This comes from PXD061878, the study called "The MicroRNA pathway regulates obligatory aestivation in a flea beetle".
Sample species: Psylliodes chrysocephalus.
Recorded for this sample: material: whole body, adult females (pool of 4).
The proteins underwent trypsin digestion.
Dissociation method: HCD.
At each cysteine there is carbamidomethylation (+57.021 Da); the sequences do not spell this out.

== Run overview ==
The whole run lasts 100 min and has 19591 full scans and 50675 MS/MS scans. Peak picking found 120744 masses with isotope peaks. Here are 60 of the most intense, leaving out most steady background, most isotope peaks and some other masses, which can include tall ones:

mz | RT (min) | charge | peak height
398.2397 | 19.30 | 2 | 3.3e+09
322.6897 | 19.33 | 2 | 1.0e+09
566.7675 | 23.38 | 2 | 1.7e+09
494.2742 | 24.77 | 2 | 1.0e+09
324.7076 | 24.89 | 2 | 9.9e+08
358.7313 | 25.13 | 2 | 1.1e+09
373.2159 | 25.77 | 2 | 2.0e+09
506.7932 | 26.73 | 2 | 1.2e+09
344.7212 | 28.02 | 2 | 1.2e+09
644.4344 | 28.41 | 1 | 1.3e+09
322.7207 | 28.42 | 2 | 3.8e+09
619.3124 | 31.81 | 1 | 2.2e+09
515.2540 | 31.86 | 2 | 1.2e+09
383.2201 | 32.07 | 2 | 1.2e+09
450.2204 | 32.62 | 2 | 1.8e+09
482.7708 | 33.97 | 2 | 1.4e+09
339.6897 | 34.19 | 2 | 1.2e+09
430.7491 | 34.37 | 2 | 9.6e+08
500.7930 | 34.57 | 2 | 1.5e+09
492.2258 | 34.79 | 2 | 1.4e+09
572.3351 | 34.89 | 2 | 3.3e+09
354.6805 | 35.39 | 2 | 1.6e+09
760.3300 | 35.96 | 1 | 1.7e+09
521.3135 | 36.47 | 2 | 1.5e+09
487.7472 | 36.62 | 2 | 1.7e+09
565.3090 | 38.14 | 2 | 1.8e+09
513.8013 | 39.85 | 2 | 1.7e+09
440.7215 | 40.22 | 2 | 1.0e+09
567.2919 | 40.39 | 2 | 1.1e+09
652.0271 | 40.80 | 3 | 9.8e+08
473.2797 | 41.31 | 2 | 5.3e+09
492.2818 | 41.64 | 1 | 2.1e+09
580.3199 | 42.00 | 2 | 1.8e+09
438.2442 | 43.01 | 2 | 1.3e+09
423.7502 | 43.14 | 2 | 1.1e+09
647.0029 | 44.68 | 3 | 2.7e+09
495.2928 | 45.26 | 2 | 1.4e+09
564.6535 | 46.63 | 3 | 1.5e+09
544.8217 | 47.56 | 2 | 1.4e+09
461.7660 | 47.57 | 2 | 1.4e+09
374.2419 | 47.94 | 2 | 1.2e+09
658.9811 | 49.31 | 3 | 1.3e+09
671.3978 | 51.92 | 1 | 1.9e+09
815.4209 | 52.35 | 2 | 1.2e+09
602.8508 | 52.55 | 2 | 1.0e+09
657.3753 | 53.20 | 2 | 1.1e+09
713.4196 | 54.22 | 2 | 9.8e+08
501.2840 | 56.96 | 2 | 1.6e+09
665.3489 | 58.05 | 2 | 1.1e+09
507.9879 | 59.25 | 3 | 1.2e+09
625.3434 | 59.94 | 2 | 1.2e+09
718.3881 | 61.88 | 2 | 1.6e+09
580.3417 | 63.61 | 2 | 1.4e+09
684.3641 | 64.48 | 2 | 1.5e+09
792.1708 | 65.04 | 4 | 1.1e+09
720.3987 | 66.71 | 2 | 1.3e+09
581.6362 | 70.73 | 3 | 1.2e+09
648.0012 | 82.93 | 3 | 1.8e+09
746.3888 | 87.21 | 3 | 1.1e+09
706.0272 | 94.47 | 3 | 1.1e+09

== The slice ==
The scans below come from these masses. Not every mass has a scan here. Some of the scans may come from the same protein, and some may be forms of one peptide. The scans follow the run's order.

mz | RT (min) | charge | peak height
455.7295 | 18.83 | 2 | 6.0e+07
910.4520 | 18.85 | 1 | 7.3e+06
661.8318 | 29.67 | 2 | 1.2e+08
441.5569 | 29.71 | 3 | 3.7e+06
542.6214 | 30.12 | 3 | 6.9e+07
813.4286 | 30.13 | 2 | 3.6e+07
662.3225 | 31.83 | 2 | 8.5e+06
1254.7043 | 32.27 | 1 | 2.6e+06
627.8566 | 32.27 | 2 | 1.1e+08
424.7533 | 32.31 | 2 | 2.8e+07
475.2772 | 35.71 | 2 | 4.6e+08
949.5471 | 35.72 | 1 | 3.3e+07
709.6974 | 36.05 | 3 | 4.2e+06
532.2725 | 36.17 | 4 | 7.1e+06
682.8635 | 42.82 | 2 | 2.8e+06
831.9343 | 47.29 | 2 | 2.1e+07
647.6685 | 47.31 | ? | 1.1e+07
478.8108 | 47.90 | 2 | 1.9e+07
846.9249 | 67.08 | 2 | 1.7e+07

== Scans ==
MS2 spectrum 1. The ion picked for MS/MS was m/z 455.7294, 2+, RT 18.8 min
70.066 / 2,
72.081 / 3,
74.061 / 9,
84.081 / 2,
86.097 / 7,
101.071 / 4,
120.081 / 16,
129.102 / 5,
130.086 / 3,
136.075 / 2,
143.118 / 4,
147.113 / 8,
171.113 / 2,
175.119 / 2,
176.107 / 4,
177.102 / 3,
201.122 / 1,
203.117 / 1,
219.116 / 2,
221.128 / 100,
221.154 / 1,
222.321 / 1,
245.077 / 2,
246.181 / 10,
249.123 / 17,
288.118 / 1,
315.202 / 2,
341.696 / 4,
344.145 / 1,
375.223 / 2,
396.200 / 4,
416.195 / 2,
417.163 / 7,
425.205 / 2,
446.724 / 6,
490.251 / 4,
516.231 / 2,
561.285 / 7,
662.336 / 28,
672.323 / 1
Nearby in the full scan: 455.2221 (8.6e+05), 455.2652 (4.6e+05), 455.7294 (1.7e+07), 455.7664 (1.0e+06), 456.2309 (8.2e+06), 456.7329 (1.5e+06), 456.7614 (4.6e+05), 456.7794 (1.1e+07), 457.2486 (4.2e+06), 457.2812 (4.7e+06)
Putative IDs:
- TFTADEVK: 99%
Peak labels: imm(V) 72.081; a1 74.061; imm(K-NH3) 84.081; imm(F) 120.081; y1-H2O 129.102; y1-NH3 130.086; y1 147.113; a2 221.128; internal DE 245.077; y2 246.181; b2 249.123; internal TAD 288.118; internal DEV 344.145; y3 375.223; y7-H2O 2+ 396.200; internal TADE 417.163; prec-H2O 2+ 446.724; y4 490.251; y5 561.285; y6 662.336

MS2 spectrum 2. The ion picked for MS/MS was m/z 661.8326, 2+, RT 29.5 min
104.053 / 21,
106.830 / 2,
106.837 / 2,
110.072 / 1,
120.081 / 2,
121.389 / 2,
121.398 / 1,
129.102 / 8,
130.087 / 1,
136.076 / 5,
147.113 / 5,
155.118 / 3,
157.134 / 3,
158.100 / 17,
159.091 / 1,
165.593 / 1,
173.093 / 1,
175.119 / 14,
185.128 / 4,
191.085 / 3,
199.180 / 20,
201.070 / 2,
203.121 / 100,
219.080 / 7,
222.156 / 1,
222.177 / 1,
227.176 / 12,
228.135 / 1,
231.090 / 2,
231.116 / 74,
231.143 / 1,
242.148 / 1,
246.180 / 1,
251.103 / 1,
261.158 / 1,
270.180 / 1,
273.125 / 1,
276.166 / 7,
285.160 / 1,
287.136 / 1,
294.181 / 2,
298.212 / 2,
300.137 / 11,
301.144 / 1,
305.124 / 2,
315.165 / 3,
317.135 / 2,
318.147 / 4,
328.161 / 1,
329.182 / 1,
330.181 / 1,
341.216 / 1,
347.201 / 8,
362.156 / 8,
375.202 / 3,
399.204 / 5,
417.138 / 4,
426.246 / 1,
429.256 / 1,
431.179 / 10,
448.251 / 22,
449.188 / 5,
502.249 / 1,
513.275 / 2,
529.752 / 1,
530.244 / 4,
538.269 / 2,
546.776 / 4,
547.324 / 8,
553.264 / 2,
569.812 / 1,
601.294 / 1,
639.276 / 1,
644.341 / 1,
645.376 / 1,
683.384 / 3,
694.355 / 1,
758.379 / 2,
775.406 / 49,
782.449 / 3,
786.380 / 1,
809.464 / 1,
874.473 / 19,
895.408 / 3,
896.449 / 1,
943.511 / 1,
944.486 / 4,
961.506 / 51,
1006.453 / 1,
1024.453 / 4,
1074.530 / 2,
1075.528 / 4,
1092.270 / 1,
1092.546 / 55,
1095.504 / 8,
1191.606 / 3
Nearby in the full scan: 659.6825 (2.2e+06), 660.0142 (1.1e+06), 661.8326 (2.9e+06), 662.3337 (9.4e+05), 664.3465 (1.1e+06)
Putative IDs:
- MVMSVNNVTATR: 99%
Peak labels: imm(M) 104.053; internal TA 173.093; y1 175.119; internal MS-CO 191.085; internal MS-H2O 201.070; a2 203.121; internal MS 219.080; b2 231.116; y2 276.166; internal VMS-H2O 300.137; internal NVT 315.165; internal VMS 318.147; y3 347.201; b3 362.156; b4-H2O 431.179; y4 448.251; b4 449.188; b5-H2O 530.244; y10 2+ 546.776; y5 547.324; y6-NH3 644.341; y7-NH3 758.379; y7 775.406; y8 874.473; y9-NH3 944.486; y9 961.506; y10-H2O 1074.530; y10-NH3 1075.528; y10 1092.546; y11 1191.606
Probable co-eluting peptide: AQQTLVAVSPPGR/2 at m/z 662.37, with b3 328.161; y4 426.246; y5 513.275; y7 683.384; y8 782.449

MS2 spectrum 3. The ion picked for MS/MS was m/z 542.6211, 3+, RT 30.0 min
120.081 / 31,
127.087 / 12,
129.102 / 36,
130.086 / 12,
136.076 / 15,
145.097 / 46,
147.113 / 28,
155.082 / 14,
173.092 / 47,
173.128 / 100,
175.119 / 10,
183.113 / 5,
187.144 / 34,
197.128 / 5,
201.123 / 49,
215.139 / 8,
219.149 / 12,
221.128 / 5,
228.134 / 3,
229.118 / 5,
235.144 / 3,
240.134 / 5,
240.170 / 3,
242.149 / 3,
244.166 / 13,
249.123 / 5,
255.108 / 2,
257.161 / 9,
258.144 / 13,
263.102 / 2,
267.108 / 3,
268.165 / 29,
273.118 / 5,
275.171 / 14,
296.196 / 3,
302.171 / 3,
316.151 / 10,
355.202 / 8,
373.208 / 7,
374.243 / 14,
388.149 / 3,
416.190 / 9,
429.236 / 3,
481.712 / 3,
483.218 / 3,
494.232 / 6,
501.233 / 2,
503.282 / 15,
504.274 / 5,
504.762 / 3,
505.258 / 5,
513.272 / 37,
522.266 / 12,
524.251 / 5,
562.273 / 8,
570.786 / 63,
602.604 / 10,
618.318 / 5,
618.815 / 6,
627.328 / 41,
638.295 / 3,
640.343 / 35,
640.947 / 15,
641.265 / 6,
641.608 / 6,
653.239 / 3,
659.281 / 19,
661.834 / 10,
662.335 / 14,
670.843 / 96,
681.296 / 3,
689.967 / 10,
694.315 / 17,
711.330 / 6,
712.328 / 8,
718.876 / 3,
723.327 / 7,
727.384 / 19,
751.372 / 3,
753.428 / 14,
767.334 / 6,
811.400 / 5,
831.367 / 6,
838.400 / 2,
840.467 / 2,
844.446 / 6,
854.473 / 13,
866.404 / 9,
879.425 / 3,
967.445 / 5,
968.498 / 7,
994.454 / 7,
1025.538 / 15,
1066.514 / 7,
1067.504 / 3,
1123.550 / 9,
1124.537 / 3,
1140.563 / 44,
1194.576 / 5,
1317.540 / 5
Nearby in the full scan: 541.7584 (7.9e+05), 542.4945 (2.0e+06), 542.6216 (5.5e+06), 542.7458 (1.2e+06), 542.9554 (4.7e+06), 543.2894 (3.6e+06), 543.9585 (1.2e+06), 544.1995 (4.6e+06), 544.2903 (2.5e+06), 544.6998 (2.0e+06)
Putative IDs:
- ATISIDGNTLHEVQK: 99%
Peak labels: y1-H2O 129.102; y1-NH3 130.086; a2 145.097; y1 147.113; b2-H2O 155.082; b2 173.092; internal IS-CO 173.128; internal IS-H2O 183.113; internal TI-CO 187.144; internal TI-H2O 197.128; internal IS 201.123; internal TI 215.139; internal VQ 228.134; internal ID 229.118; internal GNT-H2O 255.108; y2-H2O 257.161; y2-NH3 258.144; internal HE 267.108; b3-H2O 268.165; internal GNT 273.118; y2 275.171; internal TIS 302.171; internal SID 316.151; b4 373.208; y3 374.243; internal DGNT 388.149; internal ISID 429.236; internal HEVQ 494.232; y4 503.282; y9-NH3 2+ 504.762; y9 2+ 513.272; y10-NH3 2+ 562.273; y10 2+ 570.786; y11-H2O 2+ 618.318; y11-NH3 2+ 618.815; y11 2+ 627.328; y5 640.343; y12-H2O 2+ 661.834; y12-NH3 2+ 662.335; y12 2+ 670.843; y13-NH3 2+ 718.876; y13 2+ 727.384; y6 753.428; y7 854.473; y9 1025.538; y10 1140.563

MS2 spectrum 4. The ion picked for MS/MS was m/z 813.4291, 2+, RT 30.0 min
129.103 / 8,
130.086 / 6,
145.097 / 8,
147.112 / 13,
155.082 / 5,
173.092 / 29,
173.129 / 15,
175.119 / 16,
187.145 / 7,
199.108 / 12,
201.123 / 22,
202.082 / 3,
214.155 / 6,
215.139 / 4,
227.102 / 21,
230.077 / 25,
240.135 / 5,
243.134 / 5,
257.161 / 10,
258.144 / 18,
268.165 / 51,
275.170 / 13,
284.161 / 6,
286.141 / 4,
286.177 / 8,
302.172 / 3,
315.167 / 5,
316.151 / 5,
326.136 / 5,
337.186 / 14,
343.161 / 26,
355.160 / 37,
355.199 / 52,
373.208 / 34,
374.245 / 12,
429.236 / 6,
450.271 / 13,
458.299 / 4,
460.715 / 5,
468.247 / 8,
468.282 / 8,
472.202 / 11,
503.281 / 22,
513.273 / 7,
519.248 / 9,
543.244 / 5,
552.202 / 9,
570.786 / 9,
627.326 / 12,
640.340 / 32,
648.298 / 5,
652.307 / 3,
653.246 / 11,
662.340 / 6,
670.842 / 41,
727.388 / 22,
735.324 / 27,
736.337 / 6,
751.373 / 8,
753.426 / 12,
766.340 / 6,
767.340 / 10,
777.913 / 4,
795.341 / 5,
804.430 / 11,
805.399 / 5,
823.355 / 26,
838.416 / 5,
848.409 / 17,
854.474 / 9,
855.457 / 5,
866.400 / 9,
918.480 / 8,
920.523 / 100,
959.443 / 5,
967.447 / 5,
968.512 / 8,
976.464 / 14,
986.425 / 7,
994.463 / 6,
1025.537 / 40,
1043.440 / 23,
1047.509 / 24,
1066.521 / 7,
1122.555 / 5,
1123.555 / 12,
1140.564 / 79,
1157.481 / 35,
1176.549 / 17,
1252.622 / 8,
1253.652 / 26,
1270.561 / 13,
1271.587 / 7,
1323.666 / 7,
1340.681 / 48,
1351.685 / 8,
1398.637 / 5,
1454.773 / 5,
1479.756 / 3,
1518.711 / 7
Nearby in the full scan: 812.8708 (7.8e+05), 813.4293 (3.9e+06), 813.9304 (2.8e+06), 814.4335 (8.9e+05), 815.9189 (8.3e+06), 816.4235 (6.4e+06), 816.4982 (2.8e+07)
Same neutral mass as scan 3, in a different charge state and at about the same time. Shared peaks include scan 3's y7, y9, y9 2+, y10, y10 2+, y11 2+, y12 2+ and y13 2+.
Putative IDs:
- ATISIDGNTLHEVQK: 99%
Peak labels: y1-H2O 129.103; y1-NH3 130.086; a2 145.097; y1 147.112; b2-H2O 155.082; b2 173.092; internal IS-CO 173.129; internal TI-CO 187.145; internal IS 201.123; internal TI 215.139; y2-H2O 257.161; y2-NH3 258.144; b3-H2O 268.165; y2 275.170; internal TIS-H2O 284.161; internal IDG 286.141; b3 286.177; internal TIS 302.172; internal SID 316.151; b4-H2O 355.199; b4 373.208; y3 374.245; internal ISID 429.236; b5-H2O 468.282; y4 503.281; y9 2+ 513.273; y10 2+ 570.786; y11 2+ 627.326; y5 640.340; y12-NH3 2+ 662.340; y12 2+ 670.842; y13 2+ 727.388; y6 753.426; y14 2+ 777.913; prec-H2O 2+ 804.430; y7 854.474; y8 968.512; y9 1025.537; y10-H2O 1122.555; y10 1140.564; b12 1252.622; y11 1253.652; y12-NH3 1323.666; y12 1340.681; b13 1351.685; b14 1479.756

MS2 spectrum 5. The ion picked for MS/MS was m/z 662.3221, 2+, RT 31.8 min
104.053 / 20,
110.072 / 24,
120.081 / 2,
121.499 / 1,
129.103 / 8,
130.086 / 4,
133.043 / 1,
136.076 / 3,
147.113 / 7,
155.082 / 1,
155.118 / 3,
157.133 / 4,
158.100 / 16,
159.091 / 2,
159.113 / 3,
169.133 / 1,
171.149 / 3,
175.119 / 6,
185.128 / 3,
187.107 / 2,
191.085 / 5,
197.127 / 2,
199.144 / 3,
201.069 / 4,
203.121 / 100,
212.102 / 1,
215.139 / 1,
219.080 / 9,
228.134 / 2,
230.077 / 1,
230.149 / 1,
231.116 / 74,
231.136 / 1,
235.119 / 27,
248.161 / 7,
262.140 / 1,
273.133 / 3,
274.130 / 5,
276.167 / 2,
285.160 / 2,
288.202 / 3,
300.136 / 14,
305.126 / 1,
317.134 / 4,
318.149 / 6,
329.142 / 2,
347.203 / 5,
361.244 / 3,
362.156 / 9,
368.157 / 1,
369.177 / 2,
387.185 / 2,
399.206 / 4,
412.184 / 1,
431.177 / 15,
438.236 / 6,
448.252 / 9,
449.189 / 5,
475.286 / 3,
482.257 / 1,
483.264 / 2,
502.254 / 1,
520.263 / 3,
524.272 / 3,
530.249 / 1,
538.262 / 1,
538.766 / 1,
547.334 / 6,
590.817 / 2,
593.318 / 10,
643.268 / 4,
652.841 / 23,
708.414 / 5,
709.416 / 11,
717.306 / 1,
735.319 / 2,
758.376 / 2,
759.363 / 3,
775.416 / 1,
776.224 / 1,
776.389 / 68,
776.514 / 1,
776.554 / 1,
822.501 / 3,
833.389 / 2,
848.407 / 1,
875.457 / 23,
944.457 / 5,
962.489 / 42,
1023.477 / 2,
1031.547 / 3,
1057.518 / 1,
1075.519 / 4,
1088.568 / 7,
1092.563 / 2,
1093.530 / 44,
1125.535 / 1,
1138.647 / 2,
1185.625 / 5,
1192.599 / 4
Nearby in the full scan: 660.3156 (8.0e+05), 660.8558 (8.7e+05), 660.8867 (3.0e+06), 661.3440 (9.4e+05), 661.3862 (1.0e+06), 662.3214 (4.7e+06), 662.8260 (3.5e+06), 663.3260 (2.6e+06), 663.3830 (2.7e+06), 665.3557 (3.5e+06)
Against scan 2, this peptide measures about 0.98 Da heavier. Shared peaks include scan 2's b2, b3, b4, y1, y2, y3 and y4. Shifted by that mass: that scan's y7 to 776.389, y8 to 875.457, y9 to 962.489, y10 to 1093.530, y11 to 1192.599.
Putative IDs:
- MVMSVN(deam)NVTATR: 50%
- MVMSVNN(deam)VTATR: 45%
Peak labels (first sequence): imm(M) 104.053; internal SV-CO 159.113; y1 175.119; internal SV 187.107; internal MS-CO 191.085; internal MS-H2O 201.069; a2 203.121; internal MS 219.080; internal N(deam)N 230.077; b2 231.116; y2 276.167; internal VMS-H2O 300.136; internal VMS 318.149; y3 347.203; b3 362.156; b4-H2O 431.177; y8 2+ 438.236; y4 448.252; b4 449.189; b5-H2O 530.249; y10-H2O 2+ 538.262; y10-H2O 2+ isotope 538.766; y7-H2O 758.376; y7-NH3 759.363; y7 776.389; y8 875.457; y9 962.489; y10-H2O 1075.519; y10 1093.530; y11 1192.599

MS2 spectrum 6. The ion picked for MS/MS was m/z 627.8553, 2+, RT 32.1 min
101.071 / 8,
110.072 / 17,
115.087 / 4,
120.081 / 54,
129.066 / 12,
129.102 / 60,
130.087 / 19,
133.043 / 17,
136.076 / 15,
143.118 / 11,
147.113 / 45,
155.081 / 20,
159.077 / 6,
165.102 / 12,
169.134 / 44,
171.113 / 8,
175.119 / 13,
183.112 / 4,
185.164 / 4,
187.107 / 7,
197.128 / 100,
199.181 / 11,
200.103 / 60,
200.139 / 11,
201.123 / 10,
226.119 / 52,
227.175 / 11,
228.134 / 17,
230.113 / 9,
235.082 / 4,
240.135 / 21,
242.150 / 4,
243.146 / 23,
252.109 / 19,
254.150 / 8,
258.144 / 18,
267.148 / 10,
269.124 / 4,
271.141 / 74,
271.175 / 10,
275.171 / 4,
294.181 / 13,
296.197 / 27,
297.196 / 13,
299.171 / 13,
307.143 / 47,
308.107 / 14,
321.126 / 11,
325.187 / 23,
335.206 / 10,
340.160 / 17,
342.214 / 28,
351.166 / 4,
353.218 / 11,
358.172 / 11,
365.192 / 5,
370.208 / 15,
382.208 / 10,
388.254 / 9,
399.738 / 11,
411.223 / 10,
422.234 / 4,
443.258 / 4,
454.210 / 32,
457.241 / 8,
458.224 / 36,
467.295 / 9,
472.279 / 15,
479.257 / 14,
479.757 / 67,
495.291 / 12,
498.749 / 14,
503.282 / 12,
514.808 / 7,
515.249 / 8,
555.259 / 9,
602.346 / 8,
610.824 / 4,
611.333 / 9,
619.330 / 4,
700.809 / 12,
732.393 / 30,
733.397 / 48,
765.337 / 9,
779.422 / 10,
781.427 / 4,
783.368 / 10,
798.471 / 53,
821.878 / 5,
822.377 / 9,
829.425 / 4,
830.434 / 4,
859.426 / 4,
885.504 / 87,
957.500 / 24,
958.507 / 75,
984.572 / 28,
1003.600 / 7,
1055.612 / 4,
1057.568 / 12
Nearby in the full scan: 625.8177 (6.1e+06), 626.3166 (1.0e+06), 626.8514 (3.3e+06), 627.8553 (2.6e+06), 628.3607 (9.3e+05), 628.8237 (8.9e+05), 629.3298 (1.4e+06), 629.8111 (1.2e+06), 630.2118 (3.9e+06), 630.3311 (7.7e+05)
Putative IDs:
- AGAAVSPVVDLQK: 99%
Peak labels: a2 101.071; b2 129.066; y1-H2O 129.102; y1-NH3 130.087; y1 147.113; b3 200.103; internal AAV 242.150; a4 243.146; y2-NH3 258.144; b4 271.141; y2 275.171; internal PVV 296.197; internal GAAV 299.171; a5 342.214; b5 370.208; y3 388.254; y7 2+ 399.738; internal PVVD 411.223; y8 2+ 443.258; b6 457.241; y4 503.282; y5 602.346; y7 798.471; y8 885.504; y9 984.572; y10 1055.612

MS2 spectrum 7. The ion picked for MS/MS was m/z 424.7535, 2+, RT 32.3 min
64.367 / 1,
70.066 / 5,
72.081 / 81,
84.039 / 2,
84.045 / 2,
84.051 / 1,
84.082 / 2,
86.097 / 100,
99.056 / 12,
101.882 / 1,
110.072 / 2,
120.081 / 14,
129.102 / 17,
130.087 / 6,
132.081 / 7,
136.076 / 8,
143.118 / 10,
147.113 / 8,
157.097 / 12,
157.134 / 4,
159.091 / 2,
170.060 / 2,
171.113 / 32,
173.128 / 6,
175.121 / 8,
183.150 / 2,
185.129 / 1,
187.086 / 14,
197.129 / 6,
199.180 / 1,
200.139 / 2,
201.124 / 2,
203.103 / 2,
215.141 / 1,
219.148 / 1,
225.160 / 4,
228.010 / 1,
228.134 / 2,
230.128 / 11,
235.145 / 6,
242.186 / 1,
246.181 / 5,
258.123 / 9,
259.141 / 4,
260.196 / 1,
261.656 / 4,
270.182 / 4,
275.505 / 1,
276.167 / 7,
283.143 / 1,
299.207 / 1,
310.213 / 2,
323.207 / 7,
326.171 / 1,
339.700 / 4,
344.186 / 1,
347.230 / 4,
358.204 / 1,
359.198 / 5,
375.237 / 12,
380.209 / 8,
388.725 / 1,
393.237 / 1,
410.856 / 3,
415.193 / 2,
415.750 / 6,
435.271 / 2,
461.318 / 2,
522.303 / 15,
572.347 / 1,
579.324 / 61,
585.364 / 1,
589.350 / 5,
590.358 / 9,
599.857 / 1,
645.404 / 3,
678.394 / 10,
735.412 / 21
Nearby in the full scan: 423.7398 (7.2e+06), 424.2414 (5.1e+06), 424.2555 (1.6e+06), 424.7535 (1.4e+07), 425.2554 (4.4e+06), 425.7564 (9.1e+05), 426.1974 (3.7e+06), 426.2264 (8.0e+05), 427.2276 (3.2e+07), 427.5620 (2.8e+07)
Putative IDs:
- LGVGFVTR: 99%
Peak labels: imm(V) 72.081; imm(L/I) 86.097; imm(F) 120.081; internal GV-CO 129.102; a2 143.118; internal GV 157.097; b2 171.113; internal VT-CO 173.128; y1 175.121; internal VT 201.124; a3 242.186; y2-NH3 259.141; y4 2+ 261.656; b3 270.182; y2 276.167; y6 2+ 339.700; y3-NH3 358.204; y3 375.237; prec-H2O 2+ 415.750; y4 522.303; y5 579.324; y6 678.394; y7 735.412

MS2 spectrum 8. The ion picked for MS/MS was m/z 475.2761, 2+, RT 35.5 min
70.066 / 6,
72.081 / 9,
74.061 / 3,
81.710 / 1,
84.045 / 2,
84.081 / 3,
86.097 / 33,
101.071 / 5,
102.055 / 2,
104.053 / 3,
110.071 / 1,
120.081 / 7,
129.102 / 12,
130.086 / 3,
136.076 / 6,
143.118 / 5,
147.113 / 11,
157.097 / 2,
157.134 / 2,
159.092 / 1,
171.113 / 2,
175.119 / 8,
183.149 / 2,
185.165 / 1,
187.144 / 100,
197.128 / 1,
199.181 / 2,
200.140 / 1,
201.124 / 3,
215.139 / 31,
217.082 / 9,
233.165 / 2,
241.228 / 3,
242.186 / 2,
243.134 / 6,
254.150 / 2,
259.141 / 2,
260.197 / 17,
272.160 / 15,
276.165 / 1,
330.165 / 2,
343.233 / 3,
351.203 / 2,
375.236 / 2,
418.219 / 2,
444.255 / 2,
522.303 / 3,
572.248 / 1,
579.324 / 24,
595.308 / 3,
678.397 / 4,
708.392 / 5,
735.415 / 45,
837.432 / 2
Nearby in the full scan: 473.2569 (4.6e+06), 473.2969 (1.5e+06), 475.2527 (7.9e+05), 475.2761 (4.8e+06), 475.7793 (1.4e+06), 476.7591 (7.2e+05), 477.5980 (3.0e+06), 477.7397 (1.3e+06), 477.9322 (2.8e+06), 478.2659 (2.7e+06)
Against scan 7, the neutral mass is about 101.05 Da heavier. Recurring here: that scan's y1, y2, y3, y4, y5, y6 and y7. Shifted by that mass: scan 7's b2 to 272.160 (b3 here).
Putative IDs:
- TLGVGFVTR: 99%
Peak labels: imm(V) 72.081; a1 74.061; imm(L/I) 86.097; imm(F) 120.081; internal GV-CO 129.102; internal LG-CO 143.118; internal GV 157.097; internal LG 171.113; y1 175.119; a2 187.144; b2-H2O 197.128; internal VT 201.124; b2 215.139; b3-H2O 254.150; y2-NH3 259.141; b3 272.160; y2 276.165; y3 375.236; y4 522.303; y5 579.324; y6 678.397; y7 735.415

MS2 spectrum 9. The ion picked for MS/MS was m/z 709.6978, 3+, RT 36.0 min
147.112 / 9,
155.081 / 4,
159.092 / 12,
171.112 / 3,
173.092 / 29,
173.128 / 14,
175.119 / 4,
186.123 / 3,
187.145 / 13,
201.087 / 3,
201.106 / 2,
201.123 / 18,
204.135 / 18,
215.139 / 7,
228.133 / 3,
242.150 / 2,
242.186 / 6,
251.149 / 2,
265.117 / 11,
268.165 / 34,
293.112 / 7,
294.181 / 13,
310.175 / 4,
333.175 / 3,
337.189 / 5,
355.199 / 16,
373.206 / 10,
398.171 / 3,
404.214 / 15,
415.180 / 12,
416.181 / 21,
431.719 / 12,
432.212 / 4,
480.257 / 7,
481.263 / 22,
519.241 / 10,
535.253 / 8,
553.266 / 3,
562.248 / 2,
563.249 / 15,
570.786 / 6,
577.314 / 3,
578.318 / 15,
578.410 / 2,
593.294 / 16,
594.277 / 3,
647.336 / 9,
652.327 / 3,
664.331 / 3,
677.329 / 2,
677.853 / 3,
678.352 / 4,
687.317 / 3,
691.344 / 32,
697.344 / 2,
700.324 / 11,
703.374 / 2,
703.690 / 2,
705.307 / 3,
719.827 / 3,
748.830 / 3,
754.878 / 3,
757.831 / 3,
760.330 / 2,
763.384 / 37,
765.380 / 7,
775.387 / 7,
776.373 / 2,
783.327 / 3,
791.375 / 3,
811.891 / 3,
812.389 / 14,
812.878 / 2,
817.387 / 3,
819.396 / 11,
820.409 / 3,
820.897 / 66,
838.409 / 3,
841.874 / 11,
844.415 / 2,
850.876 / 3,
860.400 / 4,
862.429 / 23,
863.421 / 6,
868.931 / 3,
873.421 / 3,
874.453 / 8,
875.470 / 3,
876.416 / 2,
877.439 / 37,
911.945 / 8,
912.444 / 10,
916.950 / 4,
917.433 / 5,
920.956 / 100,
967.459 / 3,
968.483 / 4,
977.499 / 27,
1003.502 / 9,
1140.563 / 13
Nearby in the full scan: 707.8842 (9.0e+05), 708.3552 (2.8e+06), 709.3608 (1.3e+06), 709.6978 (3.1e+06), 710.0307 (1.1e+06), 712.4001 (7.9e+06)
Putative IDs:
- ATISIDGNTLHEVQKDAEGK picked at isotope +1: 99%
Peak labels: y1 147.112; b2-H2O 155.081; b2 173.092; internal IS-CO 173.128; y2-H2O 186.123; internal TI-CO 187.145; internal AE 201.087; internal IS 201.123; y2 204.135; internal TI 215.139; internal VQ 228.133; internal LH 251.149; b3-H2O 268.165; y3 333.175; b4-H2O 355.199; b4 373.206; y4 404.214; y5 519.241; y10 2+ 570.786; y6 647.336; y12 2+ 677.853; y12 2+ isotope 678.352; prec-NH3 3+ 703.690; y14-NH3 2+ 754.878; y14 2+ 763.384; y7 775.387; y15-H2O 2+ 811.891; y15-NH3 2+ 812.389; y15 2+ 820.897; y16-NH3 2+ 868.931; b9 873.421; y8 874.453; y16 2+ 877.439; y17-H2O 2+ 911.945; y17-NH3 2+ 912.444; y17 2+ 920.956; y18-H2O 2+ 968.483; y18 2+ 977.499; y9 1003.502; y10 1140.563

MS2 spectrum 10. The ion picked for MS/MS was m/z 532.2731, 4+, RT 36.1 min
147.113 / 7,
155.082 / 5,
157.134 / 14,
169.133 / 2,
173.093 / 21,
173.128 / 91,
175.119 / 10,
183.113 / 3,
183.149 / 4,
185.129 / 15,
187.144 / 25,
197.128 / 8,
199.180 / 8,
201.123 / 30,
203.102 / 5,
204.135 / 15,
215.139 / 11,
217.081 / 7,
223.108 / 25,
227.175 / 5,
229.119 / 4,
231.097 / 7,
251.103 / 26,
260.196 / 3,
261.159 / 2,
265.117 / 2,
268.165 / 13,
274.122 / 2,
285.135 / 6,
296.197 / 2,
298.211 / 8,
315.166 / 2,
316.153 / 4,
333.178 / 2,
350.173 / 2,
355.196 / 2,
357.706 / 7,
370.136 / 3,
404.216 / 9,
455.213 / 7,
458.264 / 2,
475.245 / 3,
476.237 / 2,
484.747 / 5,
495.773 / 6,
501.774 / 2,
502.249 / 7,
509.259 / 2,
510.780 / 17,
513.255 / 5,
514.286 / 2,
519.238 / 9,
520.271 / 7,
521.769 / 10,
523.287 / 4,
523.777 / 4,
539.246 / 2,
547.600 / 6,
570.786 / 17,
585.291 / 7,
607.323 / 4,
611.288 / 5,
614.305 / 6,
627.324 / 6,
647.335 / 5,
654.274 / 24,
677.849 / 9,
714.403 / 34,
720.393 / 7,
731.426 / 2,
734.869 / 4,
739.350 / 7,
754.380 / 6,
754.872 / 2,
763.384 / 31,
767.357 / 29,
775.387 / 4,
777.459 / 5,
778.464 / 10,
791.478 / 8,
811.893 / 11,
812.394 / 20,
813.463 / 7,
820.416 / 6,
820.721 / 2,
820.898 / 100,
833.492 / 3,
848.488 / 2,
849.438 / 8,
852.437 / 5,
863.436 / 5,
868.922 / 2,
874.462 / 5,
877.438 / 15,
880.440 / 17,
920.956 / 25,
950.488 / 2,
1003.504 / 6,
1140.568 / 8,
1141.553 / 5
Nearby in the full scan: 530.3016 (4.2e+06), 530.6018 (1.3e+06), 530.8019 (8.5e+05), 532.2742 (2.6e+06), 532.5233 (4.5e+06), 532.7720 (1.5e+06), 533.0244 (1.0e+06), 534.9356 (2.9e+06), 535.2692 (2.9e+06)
Compared with scan 4, this peptide measures about 500.22 Da heavier. The peaks in common include that scan's b2 and y1. Shifted by that mass, divided by the ion's charge: that scan's y2 to 775.387 (y7 here), y3 to 874.462 (y8 here), y4 to 1003.504 (y9 here), y5 to 1140.568 (y10 here), y9 2+ to 763.384 (y14 2+ here).
Putative IDs:
- ATISIDGNTLHEVQKDAEGK: 99%
Peak labels: y1 147.113; b2-H2O 155.082; b2 173.093; y2 204.135; b3-H2O 268.165; y3-H2O 315.166; y3-NH3 316.153; y3 333.178; b4-H2O 355.196; y4 404.216; y9 2+ 502.249; y14 3+ 509.259; y5 519.238; y15 3+ 547.600; y10 2+ 570.786; y16 3+ 585.291; y17 3+ 614.305; y11 2+ 627.324; y6 647.335; y12 2+ 677.849; y13 2+ 734.869; b8-H2O 754.380; y14-NH3 2+ 754.872; y14 2+ 763.384; y7 775.387; y15-H2O 2+ 811.893; y15-NH3 2+ 812.394; y15 2+ 820.898; y16-NH3 2+ 868.922; y8 874.462; y16 2+ 877.438; y17 2+ 920.956; y9 1003.504; y10 1140.568

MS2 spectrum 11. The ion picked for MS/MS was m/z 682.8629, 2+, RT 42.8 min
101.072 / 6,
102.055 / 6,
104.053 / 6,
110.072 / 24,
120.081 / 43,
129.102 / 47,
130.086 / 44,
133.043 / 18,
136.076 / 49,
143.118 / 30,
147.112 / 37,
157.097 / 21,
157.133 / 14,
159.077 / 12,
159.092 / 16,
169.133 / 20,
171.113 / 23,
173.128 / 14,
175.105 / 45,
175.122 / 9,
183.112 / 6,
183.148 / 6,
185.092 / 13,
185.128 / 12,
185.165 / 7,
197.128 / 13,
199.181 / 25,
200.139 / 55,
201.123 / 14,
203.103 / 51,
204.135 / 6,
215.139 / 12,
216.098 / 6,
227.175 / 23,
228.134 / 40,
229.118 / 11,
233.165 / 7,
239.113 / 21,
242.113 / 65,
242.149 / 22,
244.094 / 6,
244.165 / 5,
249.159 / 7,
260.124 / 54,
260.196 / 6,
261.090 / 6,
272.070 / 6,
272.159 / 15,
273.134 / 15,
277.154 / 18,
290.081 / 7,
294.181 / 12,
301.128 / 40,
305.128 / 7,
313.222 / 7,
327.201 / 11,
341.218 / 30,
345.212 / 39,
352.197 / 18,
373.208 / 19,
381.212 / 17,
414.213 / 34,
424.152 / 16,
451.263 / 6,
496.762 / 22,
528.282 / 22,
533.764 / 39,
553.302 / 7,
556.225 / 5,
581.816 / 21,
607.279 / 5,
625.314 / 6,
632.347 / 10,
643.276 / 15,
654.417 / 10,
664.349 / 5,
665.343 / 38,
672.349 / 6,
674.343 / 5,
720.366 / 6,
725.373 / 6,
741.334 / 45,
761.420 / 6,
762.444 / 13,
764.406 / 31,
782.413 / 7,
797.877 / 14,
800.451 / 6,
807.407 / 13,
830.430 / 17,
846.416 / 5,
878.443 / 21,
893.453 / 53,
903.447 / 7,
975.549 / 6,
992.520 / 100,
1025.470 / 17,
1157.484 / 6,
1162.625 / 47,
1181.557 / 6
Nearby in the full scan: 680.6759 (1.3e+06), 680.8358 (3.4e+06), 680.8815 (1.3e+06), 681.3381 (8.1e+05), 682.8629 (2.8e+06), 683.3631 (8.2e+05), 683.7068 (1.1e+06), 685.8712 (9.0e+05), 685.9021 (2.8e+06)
Putative IDs:
- TTGIVEVHFSFK: 99%
Peak labels: imm(E) 102.055; imm(H) 110.072; imm(F) 120.081; y1-H2O 129.102; y1-NH3 130.086; internal GI-CO 143.118; y1 147.112; internal TG 159.077; internal GI 171.113; a2 175.105; b2-H2O 185.092; internal VE-CO 201.123; b2 203.103; internal VE 229.118; b3-H2O 242.113; b3 260.124; internal TGI 272.159; y2-NH3 277.154; y2 294.181; a4 345.212; b4 373.208; y3 381.212; y8 2+ 496.762; y4 528.282; y9 2+ 553.302; y10 2+ 581.816; y11 2+ 632.347; y5 665.343; prec-NH3 2+ 674.343; y6 764.406; y7 893.453; y8 992.520; y10 1162.625

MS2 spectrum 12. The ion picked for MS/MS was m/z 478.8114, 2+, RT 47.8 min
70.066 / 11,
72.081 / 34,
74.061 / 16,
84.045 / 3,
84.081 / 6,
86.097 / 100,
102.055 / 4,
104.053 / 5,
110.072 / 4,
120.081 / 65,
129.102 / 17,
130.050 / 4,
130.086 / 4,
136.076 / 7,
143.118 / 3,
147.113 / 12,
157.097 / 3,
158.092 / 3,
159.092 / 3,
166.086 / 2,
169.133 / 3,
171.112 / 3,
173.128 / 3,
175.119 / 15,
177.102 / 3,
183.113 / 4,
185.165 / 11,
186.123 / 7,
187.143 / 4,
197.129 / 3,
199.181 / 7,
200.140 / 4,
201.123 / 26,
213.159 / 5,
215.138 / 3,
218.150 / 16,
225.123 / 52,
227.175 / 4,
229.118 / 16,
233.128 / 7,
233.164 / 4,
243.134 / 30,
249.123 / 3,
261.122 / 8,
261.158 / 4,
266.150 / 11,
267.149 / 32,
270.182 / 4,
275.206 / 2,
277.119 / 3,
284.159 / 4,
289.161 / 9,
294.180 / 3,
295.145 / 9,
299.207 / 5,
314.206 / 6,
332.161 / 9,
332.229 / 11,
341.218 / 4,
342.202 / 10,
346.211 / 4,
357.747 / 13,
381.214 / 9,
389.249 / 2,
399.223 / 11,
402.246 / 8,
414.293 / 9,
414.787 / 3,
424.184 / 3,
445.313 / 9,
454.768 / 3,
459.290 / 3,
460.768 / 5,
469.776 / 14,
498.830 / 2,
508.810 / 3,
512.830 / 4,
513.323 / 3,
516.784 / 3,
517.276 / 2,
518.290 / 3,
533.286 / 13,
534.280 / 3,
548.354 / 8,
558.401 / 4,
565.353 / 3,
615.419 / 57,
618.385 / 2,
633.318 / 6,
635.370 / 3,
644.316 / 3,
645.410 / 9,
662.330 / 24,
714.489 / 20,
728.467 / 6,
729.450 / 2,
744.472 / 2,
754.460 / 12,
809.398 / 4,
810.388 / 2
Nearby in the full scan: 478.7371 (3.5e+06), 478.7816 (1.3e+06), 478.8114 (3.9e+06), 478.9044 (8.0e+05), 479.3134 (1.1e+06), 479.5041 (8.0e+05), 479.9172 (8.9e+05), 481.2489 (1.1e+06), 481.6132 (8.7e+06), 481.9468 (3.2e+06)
Putative IDs:
- (ac)-SLVGILGKK: 99%
Peak labels: imm(V) 72.081; imm(K-NH3) 84.081; imm(L/I) 86.097; a1 102.055; y1-H2O 129.102; b1 130.050; y1-NH3 130.086; internal GI-CO 143.118; y1 147.113; internal VG 157.097; internal GI 171.112; internal LV-CO 185.165; internal GK 186.123; internal IL-CO 199.181; internal LV 213.159; a2 215.138; b2-H2O 225.123; internal IL 227.175; b2 243.134; internal LVG 270.182; y2 275.206; internal LGK 299.207; a3 314.206; y3 332.229; internal GILG 341.218; b3 342.202; y7 2+ 357.747; b4-H2O 381.214; b4 399.223; y8 2+ 414.293; y4 445.313; y5 558.401; y6 615.419; y7 714.489

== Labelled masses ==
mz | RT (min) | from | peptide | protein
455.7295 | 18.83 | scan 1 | TFTADEVK | Fatty acid-binding protein, muscle (A0A9P0D148)
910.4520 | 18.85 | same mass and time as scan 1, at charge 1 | TFTADEVK | Fatty acid-binding protein, muscle (A0A9P0D148)
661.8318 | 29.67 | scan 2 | MVMSVNNVTATR | Fatty acid-binding protein, muscle (A0A9P0D148)
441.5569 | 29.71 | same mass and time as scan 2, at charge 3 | MVMSVNNVTATR | Fatty acid-binding protein, muscle (A0A9P0D148)
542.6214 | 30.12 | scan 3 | ATISIDGNTLHEVQK | Fatty acid-binding protein, muscle (A0A9P0D148)
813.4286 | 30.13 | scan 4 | ATISIDGNTLHEVQK | Fatty acid-binding protein, muscle (A0A9P0D148)
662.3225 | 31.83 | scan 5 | MVMSVN(deam)NVTATR (site uncertain) | Fatty acid-binding protein, muscle (A0A9P0D148)
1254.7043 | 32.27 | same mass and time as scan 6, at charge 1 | AGAAVSPVVDLQK | Fatty acid-binding protein, muscle (A0A9P0D148)
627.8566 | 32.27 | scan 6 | AGAAVSPVVDLQK | Fatty acid-binding protein, muscle (A0A9P0D148)
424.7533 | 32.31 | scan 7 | LGVGFVTR | Fatty acid-binding protein, muscle (A0A9P0D148)
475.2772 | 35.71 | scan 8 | TLGVGFVTR | Fatty acid-binding protein, muscle (A0A9P0D148)
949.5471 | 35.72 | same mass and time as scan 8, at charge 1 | TLGVGFVTR | Fatty acid-binding protein, muscle (A0A9P0D148)
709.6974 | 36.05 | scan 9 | ATISIDGNTLHEVQKDAEGK picked at isotope +1 | Fatty acid-binding protein, muscle (A0A9P0D148)
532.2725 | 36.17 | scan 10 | ATISIDGNTLHEVQKDAEGK | Fatty acid-binding protein, muscle (A0A9P0D148)
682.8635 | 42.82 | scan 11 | TTGIVEVHFSFK | Guanine nucleotide-binding protein G(O) subunit alpha (A0A9P0GDS0)
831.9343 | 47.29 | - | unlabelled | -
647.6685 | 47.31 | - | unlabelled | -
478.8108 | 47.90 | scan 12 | (ac)-SLVGILGKK | Fatty acid-binding protein, muscle (A0A9P0D148)
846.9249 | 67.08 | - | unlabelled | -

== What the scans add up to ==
- Scans 1, 2, 3, 4, 5, 6, 7, 8, 9, 10 and 12: 8 peptides of Fatty acid-binding protein, muscle (PSYICH_LOCUS9855, A0A9P0D148). These scans cover residues 2-10, 25-33, 35-47, 85-104 and 111-130 of its 136 residues.